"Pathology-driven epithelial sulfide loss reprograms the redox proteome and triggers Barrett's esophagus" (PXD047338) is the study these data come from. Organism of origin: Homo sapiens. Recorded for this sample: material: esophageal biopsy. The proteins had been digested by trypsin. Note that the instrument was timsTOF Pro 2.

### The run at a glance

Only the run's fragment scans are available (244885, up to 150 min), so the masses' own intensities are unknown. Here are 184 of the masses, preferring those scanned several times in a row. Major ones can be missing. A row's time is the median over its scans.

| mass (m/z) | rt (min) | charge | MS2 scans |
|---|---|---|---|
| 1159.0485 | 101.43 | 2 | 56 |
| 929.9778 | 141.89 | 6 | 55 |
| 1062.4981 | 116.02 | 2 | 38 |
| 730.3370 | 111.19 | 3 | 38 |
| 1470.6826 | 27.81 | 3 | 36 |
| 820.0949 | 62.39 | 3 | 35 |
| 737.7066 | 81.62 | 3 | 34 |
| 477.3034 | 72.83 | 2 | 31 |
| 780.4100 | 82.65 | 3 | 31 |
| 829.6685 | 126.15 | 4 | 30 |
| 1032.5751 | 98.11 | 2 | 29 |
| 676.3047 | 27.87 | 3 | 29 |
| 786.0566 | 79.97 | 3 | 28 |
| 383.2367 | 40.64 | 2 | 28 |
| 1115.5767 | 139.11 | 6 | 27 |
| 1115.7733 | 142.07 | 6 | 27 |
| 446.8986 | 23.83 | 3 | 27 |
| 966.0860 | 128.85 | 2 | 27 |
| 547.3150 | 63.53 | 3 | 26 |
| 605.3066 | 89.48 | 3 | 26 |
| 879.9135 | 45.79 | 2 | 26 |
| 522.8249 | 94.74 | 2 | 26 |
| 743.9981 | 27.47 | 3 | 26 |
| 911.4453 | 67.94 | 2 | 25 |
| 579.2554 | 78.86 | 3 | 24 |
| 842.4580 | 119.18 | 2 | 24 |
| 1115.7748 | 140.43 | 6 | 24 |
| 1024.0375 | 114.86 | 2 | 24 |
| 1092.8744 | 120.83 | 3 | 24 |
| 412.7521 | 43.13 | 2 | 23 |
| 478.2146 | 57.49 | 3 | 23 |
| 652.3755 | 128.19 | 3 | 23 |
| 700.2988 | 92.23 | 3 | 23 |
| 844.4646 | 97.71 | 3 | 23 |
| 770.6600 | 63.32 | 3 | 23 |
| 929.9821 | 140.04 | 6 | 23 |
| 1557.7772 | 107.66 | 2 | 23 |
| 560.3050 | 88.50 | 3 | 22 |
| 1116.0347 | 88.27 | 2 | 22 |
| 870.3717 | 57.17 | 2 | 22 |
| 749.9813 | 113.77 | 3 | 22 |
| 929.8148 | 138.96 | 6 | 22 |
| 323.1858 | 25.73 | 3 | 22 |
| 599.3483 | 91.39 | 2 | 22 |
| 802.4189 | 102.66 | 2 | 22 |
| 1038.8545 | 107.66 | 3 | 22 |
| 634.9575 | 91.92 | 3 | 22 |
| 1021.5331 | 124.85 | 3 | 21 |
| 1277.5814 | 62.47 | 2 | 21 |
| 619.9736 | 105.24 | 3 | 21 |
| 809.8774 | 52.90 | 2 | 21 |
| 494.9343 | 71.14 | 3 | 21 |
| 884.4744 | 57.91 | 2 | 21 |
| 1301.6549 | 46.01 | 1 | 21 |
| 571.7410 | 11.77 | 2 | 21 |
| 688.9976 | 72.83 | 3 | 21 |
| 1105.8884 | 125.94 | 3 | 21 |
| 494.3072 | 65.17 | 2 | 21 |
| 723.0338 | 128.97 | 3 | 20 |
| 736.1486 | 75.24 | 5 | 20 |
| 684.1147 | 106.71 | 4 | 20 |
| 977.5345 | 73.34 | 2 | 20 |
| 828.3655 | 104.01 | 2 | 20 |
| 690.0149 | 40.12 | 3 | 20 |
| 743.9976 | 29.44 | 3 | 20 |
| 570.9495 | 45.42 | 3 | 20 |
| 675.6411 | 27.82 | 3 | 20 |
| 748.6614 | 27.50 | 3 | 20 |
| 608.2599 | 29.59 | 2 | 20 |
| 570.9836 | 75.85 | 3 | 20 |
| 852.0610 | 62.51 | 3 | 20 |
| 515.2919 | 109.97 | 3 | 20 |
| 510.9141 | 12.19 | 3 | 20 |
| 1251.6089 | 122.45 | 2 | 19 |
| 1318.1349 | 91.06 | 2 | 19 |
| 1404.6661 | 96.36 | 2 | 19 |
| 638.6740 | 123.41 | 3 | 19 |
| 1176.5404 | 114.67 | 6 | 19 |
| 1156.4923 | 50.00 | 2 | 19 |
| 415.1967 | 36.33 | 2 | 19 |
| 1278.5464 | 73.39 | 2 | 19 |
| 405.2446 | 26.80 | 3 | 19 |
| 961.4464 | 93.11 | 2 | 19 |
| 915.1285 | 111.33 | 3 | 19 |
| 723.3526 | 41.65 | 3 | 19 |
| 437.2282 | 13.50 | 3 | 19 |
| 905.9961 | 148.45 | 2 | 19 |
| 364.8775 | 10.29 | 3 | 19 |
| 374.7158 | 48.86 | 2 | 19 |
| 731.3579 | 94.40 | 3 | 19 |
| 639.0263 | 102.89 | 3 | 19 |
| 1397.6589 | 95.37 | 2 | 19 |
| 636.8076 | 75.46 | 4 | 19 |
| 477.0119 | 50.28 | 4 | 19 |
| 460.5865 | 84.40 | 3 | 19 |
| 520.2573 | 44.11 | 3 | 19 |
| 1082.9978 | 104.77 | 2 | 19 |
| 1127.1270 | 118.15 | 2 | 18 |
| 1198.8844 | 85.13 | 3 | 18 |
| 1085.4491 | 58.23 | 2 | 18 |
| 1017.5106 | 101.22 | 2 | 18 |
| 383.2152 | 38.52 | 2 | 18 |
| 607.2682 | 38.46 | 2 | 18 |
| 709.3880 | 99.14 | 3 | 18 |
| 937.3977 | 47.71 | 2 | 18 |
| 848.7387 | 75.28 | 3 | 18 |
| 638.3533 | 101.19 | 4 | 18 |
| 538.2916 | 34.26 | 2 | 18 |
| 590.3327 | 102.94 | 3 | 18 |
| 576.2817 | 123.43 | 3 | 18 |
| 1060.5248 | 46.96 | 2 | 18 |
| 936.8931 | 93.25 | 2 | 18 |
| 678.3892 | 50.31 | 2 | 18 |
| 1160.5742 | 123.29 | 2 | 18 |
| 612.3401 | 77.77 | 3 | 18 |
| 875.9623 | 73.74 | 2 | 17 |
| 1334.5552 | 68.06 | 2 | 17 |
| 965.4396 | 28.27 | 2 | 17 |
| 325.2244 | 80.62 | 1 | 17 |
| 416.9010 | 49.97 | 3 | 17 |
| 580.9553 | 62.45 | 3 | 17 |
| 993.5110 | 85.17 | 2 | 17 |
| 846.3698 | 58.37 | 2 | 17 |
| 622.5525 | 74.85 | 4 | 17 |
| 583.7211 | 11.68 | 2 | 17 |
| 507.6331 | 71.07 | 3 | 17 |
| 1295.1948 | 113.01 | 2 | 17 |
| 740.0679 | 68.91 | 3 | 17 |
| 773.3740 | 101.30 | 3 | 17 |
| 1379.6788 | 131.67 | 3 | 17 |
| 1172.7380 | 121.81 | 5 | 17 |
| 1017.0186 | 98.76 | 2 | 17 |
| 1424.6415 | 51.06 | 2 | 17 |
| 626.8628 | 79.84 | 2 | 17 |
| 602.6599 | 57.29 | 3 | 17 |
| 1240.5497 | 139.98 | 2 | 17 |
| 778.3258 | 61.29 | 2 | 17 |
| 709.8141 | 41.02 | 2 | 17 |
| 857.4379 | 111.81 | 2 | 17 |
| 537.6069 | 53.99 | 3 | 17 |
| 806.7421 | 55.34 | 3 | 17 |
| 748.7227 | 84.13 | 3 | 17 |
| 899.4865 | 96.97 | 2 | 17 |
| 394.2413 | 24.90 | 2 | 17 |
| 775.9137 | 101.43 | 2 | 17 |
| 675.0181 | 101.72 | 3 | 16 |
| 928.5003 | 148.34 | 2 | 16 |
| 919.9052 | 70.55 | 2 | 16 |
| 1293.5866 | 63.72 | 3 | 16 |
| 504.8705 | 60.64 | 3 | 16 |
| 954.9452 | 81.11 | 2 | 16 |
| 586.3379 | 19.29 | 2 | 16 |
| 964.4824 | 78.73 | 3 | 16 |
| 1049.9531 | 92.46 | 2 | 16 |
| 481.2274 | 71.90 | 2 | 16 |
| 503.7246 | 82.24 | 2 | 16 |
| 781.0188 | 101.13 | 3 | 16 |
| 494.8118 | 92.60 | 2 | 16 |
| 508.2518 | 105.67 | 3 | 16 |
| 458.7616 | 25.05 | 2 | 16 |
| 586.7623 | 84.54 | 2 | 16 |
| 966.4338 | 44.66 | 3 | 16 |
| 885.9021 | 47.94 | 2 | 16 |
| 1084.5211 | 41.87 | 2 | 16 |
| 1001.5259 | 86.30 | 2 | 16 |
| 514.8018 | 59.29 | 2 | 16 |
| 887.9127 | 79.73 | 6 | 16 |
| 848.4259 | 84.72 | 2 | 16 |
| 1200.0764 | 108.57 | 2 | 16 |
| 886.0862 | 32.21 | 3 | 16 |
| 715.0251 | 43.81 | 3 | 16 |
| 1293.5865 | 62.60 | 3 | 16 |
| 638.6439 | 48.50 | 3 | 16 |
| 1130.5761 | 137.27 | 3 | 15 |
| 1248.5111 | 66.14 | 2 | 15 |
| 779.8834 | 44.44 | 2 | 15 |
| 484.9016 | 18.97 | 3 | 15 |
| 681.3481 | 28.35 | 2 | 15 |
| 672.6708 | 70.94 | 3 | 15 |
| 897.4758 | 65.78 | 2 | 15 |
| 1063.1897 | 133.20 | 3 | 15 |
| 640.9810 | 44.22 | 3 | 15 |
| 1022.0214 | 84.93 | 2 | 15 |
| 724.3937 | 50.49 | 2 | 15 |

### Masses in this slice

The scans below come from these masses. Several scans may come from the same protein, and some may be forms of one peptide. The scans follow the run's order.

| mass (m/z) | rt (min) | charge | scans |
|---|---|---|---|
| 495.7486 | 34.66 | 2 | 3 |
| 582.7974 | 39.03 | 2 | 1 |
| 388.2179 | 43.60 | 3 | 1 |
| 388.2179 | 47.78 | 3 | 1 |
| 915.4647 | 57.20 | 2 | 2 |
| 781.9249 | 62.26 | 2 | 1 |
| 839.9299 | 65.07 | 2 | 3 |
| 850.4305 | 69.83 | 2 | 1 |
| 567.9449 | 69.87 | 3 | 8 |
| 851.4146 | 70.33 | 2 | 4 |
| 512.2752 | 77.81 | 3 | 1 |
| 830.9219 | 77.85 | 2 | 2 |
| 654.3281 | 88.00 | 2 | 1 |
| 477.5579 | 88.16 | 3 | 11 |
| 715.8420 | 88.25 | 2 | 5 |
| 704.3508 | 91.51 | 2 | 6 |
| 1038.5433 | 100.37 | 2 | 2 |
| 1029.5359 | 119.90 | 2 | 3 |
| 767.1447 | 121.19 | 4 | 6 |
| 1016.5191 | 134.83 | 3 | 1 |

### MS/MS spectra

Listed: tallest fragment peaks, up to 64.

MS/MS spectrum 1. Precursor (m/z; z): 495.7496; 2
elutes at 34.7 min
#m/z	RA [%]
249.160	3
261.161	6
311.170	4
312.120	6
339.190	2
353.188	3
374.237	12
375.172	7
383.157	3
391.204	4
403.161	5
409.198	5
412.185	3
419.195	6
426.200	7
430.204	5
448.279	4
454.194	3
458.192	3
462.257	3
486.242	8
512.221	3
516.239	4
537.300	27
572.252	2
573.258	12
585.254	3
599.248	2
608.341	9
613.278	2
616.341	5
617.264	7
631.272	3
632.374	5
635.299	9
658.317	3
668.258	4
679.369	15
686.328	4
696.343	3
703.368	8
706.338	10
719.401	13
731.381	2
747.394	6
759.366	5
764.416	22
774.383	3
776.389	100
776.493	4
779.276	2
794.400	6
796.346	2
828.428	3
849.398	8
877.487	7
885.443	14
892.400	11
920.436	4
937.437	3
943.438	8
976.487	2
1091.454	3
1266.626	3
Candidates, best first:
1) DVD[-18.0106]AAYLNK (80%)
2) D[-18.0106]VDAAYLNK (10%)
These differ only in where the modification sits.
Ions assigned for the leading candidate:
312.12	b3
374.24	y3
383.16	b4
403.16	int D[-18.0106]AAY
426.20	a5
454.19	b5
537.30	y4
599.25	b6-H2O
608.34	y5
617.26	b6
679.37	y6
759.37	y7-NH3
776.39	y7

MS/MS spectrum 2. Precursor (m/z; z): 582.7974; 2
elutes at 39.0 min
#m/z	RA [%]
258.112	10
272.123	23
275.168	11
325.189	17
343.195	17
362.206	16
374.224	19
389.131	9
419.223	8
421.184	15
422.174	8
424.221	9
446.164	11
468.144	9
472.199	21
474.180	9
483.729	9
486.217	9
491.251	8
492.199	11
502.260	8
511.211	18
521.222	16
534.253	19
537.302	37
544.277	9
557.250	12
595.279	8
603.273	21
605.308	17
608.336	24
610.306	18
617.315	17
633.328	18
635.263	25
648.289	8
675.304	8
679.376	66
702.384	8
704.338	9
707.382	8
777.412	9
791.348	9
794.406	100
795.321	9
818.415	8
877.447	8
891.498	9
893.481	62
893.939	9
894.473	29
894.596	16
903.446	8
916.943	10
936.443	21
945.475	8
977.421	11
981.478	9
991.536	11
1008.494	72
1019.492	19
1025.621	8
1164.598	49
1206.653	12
Candidates, best first:
1) K[+27.9949]DVDAAYLNK (90%)
Ions assigned:
272.12	b2
343.20	a3
486.22	b4
537.30	y4
557.25	b5
608.34	y5
679.38	y6
791.35	b7
794.41	y7
893.48	y8
1008.49	y9

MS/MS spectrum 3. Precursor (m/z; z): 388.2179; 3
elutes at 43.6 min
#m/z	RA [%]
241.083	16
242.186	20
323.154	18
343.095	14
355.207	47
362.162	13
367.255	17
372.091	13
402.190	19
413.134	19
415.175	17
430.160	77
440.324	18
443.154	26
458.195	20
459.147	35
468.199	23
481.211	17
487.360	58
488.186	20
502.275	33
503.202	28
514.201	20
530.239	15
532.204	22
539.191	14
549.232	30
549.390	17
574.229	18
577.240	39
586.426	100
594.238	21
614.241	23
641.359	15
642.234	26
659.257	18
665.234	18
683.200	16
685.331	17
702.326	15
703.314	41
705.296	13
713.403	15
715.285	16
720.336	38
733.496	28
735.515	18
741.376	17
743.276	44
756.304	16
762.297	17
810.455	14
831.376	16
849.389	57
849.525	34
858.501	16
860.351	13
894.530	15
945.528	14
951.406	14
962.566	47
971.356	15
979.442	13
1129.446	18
Candidates, best first:
1) AENDFVVLKK (45%)
Ions assigned:
367.26	y6++
413.13	b4-NH3
430.16	b4
440.32	int VVLK
487.36	y4
586.43	y5
659.26	b6-NH3
733.50	y6
945.53	y8-NH3
962.57	y8

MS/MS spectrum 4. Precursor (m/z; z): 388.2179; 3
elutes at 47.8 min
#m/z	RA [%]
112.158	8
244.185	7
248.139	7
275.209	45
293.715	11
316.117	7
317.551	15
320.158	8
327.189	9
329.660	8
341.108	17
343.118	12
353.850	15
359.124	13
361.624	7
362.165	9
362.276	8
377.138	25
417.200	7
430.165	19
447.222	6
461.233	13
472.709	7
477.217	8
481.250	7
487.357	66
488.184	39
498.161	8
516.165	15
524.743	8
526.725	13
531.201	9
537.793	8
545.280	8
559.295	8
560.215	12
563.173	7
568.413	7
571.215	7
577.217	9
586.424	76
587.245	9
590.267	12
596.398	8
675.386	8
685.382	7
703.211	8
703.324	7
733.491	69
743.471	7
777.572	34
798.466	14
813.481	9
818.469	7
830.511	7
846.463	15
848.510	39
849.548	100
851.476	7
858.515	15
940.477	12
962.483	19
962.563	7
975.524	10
Candidates, best first:
1) AENDFVVLKK (99%)
Ions assigned:
244.19	y4++
275.21	y2
293.72	y5++
430.17	b4
461.23	int DFVV
487.36	y4
537.79	y9-NH3++
577.22	b5
586.42	y5
733.49	y6
830.51	y7-H2O
848.51	y7
962.56	y8

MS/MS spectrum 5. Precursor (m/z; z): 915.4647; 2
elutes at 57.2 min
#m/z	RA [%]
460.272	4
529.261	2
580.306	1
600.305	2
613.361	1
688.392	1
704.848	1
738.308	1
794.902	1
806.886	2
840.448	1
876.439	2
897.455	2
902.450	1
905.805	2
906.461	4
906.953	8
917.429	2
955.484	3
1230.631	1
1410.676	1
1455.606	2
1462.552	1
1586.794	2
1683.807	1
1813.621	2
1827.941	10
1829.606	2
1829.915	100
Candidates, best first:
1) KDVDAAYLNKVELEAK and an aluminium ion in place of three protons (+23.958 Da), position not fixed by the fragments (75%)
Ions assigned:
460.27	y4
529.26	b5
600.31	b6
806.89	b14++
840.45	y7
876.44	b8
906.46	p-H2O++
906.95	p-NH3++
1230.63	y10
1586.79	y14
1683.81	b15
1829.92	p

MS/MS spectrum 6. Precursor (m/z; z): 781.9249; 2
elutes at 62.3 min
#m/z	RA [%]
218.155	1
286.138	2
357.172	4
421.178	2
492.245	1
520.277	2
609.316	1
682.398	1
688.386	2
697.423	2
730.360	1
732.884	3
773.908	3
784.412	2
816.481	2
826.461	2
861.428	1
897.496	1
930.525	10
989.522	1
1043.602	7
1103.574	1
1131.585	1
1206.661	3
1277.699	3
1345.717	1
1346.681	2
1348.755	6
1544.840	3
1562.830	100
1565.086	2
Candidates, best first:
1) VDAAYLNKVELEAK (99%)
Ions assigned:
286.14	b3
357.17	b4
688.39	y6
816.48	y7
930.53	y8
1043.60	y9
1103.57	b10
1206.66	y10
1277.70	y11
1345.72	b12
1348.76	y12
1562.83	p

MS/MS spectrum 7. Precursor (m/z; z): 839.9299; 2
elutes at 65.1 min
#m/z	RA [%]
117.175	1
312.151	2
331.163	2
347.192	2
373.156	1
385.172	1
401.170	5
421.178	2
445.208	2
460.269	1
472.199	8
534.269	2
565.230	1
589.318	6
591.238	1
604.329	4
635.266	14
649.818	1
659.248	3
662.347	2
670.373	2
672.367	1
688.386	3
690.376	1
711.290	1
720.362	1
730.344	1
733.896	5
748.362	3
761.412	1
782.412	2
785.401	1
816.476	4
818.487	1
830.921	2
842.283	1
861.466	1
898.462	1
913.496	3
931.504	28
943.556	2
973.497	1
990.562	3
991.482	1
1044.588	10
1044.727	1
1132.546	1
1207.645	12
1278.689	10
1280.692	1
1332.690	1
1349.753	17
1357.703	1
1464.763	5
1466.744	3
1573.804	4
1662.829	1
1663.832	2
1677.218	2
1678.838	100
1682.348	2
Compared with scan 6, this peptide measures about 116.01 Da heavier. Shared peaks include that scan's y6 and y7. Shifted by that mass: scan 6's y12 to 1464.76 (y13 here).
Candidates, best first:
1) DVDAAYLN[+0.9840]KVELEAK (98%)
Ions assigned:
347.19	y3
401.17	b4
460.27	y4
472.20	b5
589.32	y5
604.33	y10++
635.27	b6
670.37	y6-H2O
688.39	y6
730.34	b7-H2O
748.36	b7
782.41	y14++
816.48	y7
830.92	p-H2O++
913.50	y8-H2O
931.50	y8
991.48	b9
1044.59	y9
1207.65	y10
1278.69	y11
1332.69	b12
1349.75	y12
1464.76	y13

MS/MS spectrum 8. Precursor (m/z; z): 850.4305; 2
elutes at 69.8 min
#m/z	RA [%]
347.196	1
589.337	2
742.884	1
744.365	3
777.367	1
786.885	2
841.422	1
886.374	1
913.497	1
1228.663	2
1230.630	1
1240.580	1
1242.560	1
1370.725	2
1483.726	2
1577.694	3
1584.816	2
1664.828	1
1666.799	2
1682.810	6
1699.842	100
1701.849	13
Candidates, best first:
1) DVDAAYLNKVELEAK and a sodium ion in place of a proton (+21.982 Da), position not fixed by the fragments (40%)
Ions assigned:
347.20	y3
777.37	b14++
841.42	p-H2O++
1228.66	y10
1240.58	b11
1370.73	y12
1584.82	y14
1699.84	p

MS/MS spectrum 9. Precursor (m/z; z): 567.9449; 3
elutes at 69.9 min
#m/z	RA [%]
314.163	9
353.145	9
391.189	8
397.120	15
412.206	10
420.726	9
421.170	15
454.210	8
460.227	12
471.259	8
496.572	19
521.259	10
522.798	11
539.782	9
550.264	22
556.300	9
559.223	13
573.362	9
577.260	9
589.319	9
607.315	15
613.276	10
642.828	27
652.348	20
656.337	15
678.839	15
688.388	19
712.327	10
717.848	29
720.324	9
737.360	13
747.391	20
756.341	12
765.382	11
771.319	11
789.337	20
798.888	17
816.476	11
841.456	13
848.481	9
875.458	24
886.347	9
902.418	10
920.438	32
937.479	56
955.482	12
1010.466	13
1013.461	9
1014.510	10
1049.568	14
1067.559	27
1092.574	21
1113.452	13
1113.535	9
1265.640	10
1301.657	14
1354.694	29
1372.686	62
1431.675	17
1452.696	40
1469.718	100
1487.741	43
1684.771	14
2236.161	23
Candidates, best first: unknown

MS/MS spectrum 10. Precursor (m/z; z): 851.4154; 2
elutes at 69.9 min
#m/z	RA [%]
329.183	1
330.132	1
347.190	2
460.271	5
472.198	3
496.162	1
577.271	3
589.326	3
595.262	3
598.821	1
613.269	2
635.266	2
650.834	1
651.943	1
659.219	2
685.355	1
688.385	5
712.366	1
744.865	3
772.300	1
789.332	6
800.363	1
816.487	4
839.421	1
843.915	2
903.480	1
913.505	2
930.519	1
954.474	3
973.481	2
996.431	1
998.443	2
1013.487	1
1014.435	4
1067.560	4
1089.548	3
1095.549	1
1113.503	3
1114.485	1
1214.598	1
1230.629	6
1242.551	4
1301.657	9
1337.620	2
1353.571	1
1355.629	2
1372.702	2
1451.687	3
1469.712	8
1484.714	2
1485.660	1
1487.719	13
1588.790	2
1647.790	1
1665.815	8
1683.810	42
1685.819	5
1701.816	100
Candidates, best first: none found

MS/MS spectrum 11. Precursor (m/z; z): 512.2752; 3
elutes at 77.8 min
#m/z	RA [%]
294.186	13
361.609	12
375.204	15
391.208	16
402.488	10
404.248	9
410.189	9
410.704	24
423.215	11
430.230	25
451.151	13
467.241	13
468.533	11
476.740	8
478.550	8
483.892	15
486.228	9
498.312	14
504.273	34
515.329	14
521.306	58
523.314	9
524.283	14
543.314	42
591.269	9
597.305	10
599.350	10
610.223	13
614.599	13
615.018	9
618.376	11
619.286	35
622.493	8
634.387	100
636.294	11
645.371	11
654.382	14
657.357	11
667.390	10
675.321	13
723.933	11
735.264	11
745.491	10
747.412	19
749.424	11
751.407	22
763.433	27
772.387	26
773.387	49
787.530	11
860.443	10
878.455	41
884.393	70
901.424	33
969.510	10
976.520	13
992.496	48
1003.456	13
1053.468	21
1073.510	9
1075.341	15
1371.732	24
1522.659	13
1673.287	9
Candidates, best first:
1) KVDSLNDEINFLK (99%)
Ions assigned:
375.20	int INF
430.23	b4
504.27	y4-NH3
521.31	y4
543.31	b5
634.39	y5
657.36	b6
763.43	y6
772.39	b7
860.44	y7-H2O
878.46	y7
884.39	b8-NH3
901.42	b8
992.50	y8

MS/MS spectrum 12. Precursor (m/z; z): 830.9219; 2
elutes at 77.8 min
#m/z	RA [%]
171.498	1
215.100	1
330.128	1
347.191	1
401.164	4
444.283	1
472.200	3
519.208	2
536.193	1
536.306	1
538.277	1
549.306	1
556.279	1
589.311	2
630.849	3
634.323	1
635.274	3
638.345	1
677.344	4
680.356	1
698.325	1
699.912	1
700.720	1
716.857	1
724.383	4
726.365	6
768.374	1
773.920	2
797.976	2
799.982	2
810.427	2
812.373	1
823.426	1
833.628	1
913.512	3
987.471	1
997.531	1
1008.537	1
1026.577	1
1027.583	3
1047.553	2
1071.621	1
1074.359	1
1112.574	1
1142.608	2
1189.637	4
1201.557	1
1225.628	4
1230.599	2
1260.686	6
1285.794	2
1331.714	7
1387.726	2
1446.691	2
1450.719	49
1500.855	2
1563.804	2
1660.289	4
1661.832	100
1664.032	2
Against scan 7, this peptide measures about 18.02 Da lighter. The peaks in common include scan 7's b4, b5, b6, y3 and y5. Moved by the same mass: scan 7's y9 to 1026.58, y10 to 1189.64, y11 to 1260.69, y12 to 1331.71.
Candidates, best first:
1) DVDAAYLN[-17.0265]KVELEAK (70%)
Ions assigned:
215.10	b2
330.13	b3
347.19	y3
401.16	b4
472.20	b5
589.31	y5
630.85	y11++
635.27	b6
913.51	y8
1026.58	y9
1189.64	y10
1201.56	b11
1260.69	y11
1331.71	y12

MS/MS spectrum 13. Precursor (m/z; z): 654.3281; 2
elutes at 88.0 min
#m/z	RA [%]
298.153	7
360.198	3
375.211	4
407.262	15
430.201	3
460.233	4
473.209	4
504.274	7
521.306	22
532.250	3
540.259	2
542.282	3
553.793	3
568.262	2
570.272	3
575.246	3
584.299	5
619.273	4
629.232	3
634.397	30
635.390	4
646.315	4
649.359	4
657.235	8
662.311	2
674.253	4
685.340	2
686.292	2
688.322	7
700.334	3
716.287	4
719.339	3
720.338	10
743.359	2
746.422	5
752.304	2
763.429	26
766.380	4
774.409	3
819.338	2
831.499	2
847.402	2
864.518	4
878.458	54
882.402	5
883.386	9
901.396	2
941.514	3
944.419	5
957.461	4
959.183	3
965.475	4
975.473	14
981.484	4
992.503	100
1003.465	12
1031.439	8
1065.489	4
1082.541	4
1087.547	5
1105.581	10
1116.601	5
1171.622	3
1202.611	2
Against scan 11, the neutral mass is about 227.16 Da lighter. Recurring here: scan 11's y4, y5, y6, y7 and y8. Shifted by that mass: that scan's b6 to 430.20 (b4 here), b8 to 674.25 (b6 here).
Candidates, best first:
1) DSLNDEINFLK (99%)
Ions assigned:
407.26	y3
430.20	b4
504.27	y4-NH3
521.31	y4
634.40	y5
657.24	b6-NH3
674.25	b6
746.42	y6-NH3
763.43	y6
878.46	y7
883.39	b8-H2O
901.40	b8
975.47	y8-NH3
992.50	y8
1031.44	b9-NH3
1105.58	y9

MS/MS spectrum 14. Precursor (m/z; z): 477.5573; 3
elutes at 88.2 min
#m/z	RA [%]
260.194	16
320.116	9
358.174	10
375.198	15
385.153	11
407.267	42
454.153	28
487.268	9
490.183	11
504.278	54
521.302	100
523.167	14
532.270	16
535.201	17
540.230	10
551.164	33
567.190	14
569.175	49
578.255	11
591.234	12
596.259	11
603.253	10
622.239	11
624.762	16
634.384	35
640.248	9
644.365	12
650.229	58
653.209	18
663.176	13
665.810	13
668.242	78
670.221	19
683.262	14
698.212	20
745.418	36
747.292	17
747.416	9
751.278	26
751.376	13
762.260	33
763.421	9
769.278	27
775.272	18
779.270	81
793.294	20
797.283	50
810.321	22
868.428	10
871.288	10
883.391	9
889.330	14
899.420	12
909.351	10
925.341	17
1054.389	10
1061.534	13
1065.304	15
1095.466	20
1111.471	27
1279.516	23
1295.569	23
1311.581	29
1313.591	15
Candidates, best first:
1) VDSLNDEINFLK + an aluminium ion in place of three protons (+23.958 Da) (site open) (40%)
Ions assigned:
260.19	y2
375.20	int INF
407.27	y3
504.28	y4-NH3
521.30	y4
535.20	b5-H2O
634.38	y5
640.25	a6
650.23	b6-H2O
668.24	b6
745.42	y6-H2O
763.42	y6
779.27	b7-H2O
797.28	b7
1313.59	y11-H2O

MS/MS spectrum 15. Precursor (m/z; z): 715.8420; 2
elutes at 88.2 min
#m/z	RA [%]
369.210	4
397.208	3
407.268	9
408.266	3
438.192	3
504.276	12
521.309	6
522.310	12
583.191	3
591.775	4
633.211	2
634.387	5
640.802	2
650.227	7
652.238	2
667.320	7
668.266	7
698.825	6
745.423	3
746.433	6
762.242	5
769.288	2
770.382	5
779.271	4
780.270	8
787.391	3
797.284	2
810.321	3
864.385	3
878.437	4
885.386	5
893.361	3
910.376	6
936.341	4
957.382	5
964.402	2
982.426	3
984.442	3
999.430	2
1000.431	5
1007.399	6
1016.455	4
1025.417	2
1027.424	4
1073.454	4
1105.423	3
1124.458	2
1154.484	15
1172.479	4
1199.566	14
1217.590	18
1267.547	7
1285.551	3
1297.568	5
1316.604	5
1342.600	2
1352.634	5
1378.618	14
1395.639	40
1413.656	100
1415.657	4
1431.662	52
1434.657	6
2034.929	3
Candidates, best first:
1) VDSLNDEINFLK + an aluminium ion in place of three protons (+23.958 Da) (site open) (40%)
Ions assigned:
397.21	b4-H2O
407.27	y3
504.28	y4-NH3
521.31	y4
634.39	y5
769.29	a7
779.27	b7-H2O
780.27	b7-NH3
787.39	y6
797.28	b7
885.39	y7-NH3
893.36	b8-NH3
910.38	b8
999.43	y8-NH3
1007.40	b9-NH3
1016.46	y8
1199.57	y10-NH3
1267.55	b11-NH3

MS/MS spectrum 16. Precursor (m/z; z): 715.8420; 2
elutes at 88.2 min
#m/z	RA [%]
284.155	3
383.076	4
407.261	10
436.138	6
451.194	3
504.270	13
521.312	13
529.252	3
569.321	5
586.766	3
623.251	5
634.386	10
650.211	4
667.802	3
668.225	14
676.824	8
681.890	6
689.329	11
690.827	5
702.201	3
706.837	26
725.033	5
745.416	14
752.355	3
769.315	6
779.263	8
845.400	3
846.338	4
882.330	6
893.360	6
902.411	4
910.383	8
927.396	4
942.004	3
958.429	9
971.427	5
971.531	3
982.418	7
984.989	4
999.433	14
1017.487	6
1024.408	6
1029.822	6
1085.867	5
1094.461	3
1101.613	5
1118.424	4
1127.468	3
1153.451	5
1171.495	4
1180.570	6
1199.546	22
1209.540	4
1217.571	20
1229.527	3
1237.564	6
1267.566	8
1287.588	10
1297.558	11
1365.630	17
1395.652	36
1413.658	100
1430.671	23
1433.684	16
Candidates, best first:
1) VDSLNDEINFLK + an aluminium ion in place of three protons (+23.958 Da) (site open) (40%)
Ions assigned:
383.08	int ND[+23.9581]E
407.26	y3
504.27	y4-NH3
521.31	y4
529.25	b5
634.39	y5
706.84	p-H2O++
745.42	y6-H2O
779.26	b7-H2O
893.36	b8-NH3
902.41	y7
910.38	b8
999.43	y8-NH3
1024.41	b9
1153.45	b10-H2O
1171.50	b10
1199.55	y10-NH3
1267.57	b11-NH3
1430.67	p

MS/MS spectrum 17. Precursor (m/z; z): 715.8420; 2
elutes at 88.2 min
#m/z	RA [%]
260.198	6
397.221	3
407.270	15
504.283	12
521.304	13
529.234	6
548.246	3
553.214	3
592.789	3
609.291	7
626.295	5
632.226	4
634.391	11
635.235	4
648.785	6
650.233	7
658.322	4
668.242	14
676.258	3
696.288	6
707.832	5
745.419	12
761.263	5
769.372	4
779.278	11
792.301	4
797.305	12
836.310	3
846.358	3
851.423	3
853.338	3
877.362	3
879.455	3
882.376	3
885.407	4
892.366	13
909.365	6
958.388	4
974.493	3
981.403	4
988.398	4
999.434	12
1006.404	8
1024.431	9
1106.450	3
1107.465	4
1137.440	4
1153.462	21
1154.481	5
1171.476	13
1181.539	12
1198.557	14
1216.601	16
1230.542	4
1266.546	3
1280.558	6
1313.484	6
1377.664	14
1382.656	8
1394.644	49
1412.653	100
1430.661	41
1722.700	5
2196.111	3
Against scan 11, this peptide measures about 104.13 Da lighter. Recurring here: scan 11's y4 and y5. Moved by the same mass: scan 11's b6 to 553.21 (b5 here), b7 to 668.24 (b6 here), b8 to 797.31 (b7 here).
Candidates, best first:
1) VDSLNDEINFLK, carrying an aluminium ion in place of three protons (+23.958 Da) at an undetermined site (90%)
Ions assigned:
260.20	y2
407.27	y3
504.28	y4-NH3
521.30	y4
553.21	b5
634.39	y5
650.23	b6-H2O
668.24	b6
745.42	y6-H2O
779.28	b7-H2O
797.31	b7
892.37	b8-H2O
974.49	y8-H2O
1006.40	b9-H2O
1024.43	b9
1153.46	b10-H2O
1154.48	b10-NH3
1171.48	b10
1266.55	b11-H2O

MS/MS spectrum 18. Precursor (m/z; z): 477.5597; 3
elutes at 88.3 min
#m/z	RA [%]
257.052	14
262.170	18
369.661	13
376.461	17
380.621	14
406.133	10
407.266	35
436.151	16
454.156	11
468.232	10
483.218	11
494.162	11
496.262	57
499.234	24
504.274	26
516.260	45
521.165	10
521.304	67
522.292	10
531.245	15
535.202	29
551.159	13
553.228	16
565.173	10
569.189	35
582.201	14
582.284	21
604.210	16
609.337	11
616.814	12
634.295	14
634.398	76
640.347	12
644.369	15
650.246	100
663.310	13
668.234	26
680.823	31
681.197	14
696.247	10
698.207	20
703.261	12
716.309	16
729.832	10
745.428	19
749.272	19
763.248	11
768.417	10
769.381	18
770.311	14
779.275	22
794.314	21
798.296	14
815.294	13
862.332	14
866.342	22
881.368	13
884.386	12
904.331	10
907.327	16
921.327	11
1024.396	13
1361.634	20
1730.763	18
Candidates, best first:
1) VDSLNDEINFLK + an aluminium ion in place of three protons (+23.958 Da) (site open) (40%)
Ions assigned:
407.27	y3
504.27	y4-NH3
521.30	y4
535.20	b5-H2O
553.23	b5
634.40	y5
650.25	b6-H2O
668.23	b6
745.43	y6-H2O
779.28	b7-H2O
1024.40	b9

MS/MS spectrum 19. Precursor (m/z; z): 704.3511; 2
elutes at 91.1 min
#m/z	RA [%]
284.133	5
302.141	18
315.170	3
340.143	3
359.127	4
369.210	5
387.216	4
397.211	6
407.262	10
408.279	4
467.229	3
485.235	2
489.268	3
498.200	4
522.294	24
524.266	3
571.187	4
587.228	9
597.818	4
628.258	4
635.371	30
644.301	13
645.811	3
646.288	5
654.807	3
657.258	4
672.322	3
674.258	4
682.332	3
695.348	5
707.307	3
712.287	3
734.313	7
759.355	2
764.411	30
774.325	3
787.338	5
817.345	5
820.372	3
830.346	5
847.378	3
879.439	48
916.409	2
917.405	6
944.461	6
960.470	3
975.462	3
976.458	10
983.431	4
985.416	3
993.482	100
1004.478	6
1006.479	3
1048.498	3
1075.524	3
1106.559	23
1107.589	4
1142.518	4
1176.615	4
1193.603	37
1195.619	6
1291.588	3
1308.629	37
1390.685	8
Candidates, best first:
1) VDSLNDEIN[+0.9840]FLK (99%)
Ions assigned:
397.21	b4-H2O
407.26	y3
489.27	int IN[+0.9840]FL
522.29	y4
635.37	y5
644.30	b6
645.81	y11-H2O++
654.81	y11++
695.35	p-H2O++
764.41	y6
879.44	y7
975.46	y8-H2O
976.46	y8-NH3
983.43	b9-H2O
993.48	y8
1106.56	y9
1193.60	y10
1291.59	y11-NH3
1308.63	y11

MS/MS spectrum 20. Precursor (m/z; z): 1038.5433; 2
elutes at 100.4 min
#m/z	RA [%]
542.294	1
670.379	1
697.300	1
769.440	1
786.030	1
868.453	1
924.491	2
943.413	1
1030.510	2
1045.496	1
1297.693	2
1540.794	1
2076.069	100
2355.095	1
Candidates, best first:
1) VELEAKVDSLNDEINFLK (60%)
Ions assigned:
670.38	b6
769.44	b7
924.49	y16++

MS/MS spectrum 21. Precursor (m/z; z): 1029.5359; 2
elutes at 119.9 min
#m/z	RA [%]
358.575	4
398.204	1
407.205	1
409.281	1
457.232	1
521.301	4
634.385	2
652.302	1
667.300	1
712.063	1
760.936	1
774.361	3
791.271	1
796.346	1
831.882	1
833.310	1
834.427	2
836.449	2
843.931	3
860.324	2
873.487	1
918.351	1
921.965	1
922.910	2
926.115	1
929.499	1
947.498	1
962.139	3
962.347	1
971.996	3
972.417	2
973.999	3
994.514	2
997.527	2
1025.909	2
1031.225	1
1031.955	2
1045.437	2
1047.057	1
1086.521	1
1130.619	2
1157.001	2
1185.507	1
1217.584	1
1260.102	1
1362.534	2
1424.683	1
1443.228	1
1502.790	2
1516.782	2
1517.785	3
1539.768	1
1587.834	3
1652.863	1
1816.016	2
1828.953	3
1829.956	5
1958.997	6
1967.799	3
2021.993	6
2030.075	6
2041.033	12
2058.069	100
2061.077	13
Candidates, best first: unidentified

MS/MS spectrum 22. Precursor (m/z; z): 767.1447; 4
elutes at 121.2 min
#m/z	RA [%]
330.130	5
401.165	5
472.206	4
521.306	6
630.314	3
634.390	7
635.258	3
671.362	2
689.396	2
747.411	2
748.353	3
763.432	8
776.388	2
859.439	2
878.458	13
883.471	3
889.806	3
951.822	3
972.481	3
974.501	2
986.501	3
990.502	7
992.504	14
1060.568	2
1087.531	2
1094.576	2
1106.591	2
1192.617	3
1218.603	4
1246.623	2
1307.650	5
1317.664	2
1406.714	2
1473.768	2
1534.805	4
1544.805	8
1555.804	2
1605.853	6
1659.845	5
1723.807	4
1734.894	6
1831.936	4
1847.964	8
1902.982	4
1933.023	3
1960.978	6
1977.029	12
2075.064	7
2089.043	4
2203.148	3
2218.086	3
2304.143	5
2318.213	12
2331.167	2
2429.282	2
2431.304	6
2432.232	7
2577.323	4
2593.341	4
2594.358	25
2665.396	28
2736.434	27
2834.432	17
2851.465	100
Against scan 11, the neutral mass is about 1530.75 Da heavier. Recurring here: scan 11's y4, y5, y6, y7 and y8. Moved by the same mass: scan 11's b4 to 1960.98 (b18 here).
Candidates, best first:
1) DVDAAYLNKVELEAKVDSLNDEINFLK (99%)
Ions assigned:
330.13	b3
401.17	b4
472.21	b5
521.31	y4
634.39	y5
635.26	b6
748.35	b7
763.43	y6
859.44	y15-NH3++
878.46	y7
972.48	b9-H2O
974.50	y8-H2O
992.50	y8
1192.62	y10
1218.60	b11
1307.65	y11
1406.71	y12
1534.81	y13
1605.85	y14
1659.85	b15
1734.89	y15
1847.96	y16
1960.98	b18
1977.03	y17
2318.21	y20
2431.30	y21
2577.32	y22-NH3
2594.36	y22
2665.40	y23
2736.43	y24
2834.43	y25-NH3
2851.47	y25

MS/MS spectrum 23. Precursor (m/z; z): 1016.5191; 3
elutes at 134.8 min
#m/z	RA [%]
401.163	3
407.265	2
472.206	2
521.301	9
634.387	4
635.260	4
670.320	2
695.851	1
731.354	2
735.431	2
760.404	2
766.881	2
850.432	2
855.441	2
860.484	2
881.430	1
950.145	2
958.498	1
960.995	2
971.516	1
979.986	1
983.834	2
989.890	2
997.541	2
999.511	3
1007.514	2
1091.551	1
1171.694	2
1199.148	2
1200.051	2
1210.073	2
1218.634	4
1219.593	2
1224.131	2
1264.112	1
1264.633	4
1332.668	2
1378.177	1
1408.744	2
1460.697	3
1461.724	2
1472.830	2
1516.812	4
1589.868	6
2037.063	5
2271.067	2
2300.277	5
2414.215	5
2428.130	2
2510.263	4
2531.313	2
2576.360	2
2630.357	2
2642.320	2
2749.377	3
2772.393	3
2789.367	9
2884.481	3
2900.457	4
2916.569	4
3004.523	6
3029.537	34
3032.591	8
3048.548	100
Candidates, best first:
1) DVDAAYLNKVELEAKVDSLND[-18.0106]EINFLK (10%)
2) DVDAAYLNKVELEAKVD[-18.0106]SLNDEINFLK (10%)
3) DVDAAYLNKVELEAKVDS[-18.0106]LNDEINFLK (10%)
4) DVDAAYLNKVELEAKVDSLNDE[-18.0106]INFLK (5%)
These differ only in where the modification sits.
Ions assigned for the leading candidate:
401.16	b4
407.27	y3
472.21	b5
521.30	y4
634.39	y5
635.26	b6
850.43	y15-NH3++
1264.11	b23++
1408.74	y25-NH3++
1516.81	y13
2414.22	b22
2510.26	b23-NH3
2576.36	y22
2630.36	y23-NH3
2884.48	b26-NH3

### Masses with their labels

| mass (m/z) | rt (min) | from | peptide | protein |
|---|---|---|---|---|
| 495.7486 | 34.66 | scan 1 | DVD[-18.0106]AAYLNK (site uncertain) | KRT4 (or a close relative), a contaminant |
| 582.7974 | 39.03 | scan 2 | K[+27.9949]DVDAAYLNK | KRT4 (or a close relative), a contaminant |
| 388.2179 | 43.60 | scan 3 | AENDFVVLKK (only a guess) | KRT4 (or a close relative), a contaminant, if the peptide is right |
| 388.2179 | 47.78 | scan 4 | AENDFVVLKK | KRT4 (or a close relative), a contaminant |
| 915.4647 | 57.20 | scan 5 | KDVDAAYLNKVELEAK with an aluminium ion in place of three protons (+23.958 Da); the site is not settled (uncertain) | KRT4 (or a close relative), a contaminant, if the peptide is right |
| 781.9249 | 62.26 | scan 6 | VDAAYLNKVELEAK | KRT4 (or a close relative), a contaminant |
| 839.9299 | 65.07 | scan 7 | DVDAAYLN[+0.9840]KVELEAK | KRT4 (or a close relative), a contaminant |
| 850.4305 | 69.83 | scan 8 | DVDAAYLNKVELEAK with a sodium ion in place of a proton (+21.982 Da) (unlocalised) (only a guess) | KRT4 (or a close relative), a contaminant, if the peptide is right |
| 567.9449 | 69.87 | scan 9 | unknown | - |
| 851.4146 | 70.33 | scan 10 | unknown | - |
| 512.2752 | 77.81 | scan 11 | KVDSLNDEINFLK | KRT4 (or a close relative), a contaminant |
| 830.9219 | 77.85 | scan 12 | DVDAAYLN[-17.0265]KVELEAK (uncertain) | KRT4 (or a close relative), a contaminant, if the peptide is right |
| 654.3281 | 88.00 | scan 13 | DSLNDEINFLK | KRT4 (or a close relative), a contaminant |
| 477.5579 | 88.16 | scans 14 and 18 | VDSLNDEINFLK, carrying an aluminium ion in place of three protons (+23.958 Da) at an undetermined site (only a guess) | KRT4 (or a close relative), a contaminant, if the peptide is right |
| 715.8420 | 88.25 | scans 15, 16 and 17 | VDSLNDEINFLK plus an aluminium ion in place of three protons (+23.958 Da), site not determined | KRT4 (or a close relative), a contaminant |
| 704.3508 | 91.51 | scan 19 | VDSLNDEIN[+0.9840]FLK | KRT4 (or a close relative), a contaminant |
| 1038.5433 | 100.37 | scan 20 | VELEAKVDSLNDEINFLK (uncertain) | KRT4 (or a close relative), a contaminant, if the peptide is right |
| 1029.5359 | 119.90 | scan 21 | unknown | - |
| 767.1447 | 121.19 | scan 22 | DVDAAYLNKVELEAKVDSLNDEINFLK | KRT4 (or a close relative), a contaminant |
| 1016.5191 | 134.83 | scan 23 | DVDAAYLNKVELEAKVDSLND[-18.0106]EINFLK (only a guess) | KRT4 (or a close relative), a contaminant, if the peptide is right |

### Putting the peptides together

- Scans 1, 2, 4, 6, 7, 11, 13, 17, 19 and 22: 9 peptides of Keratin, type II cytoskeletal 4 (KRT4, P19013), a common contaminant. These scans cover residues 237-273 of its 520 residues. Scans 3, 5, 8, 12, 14, 15, 16, 18, 20 and 23 may belong here too.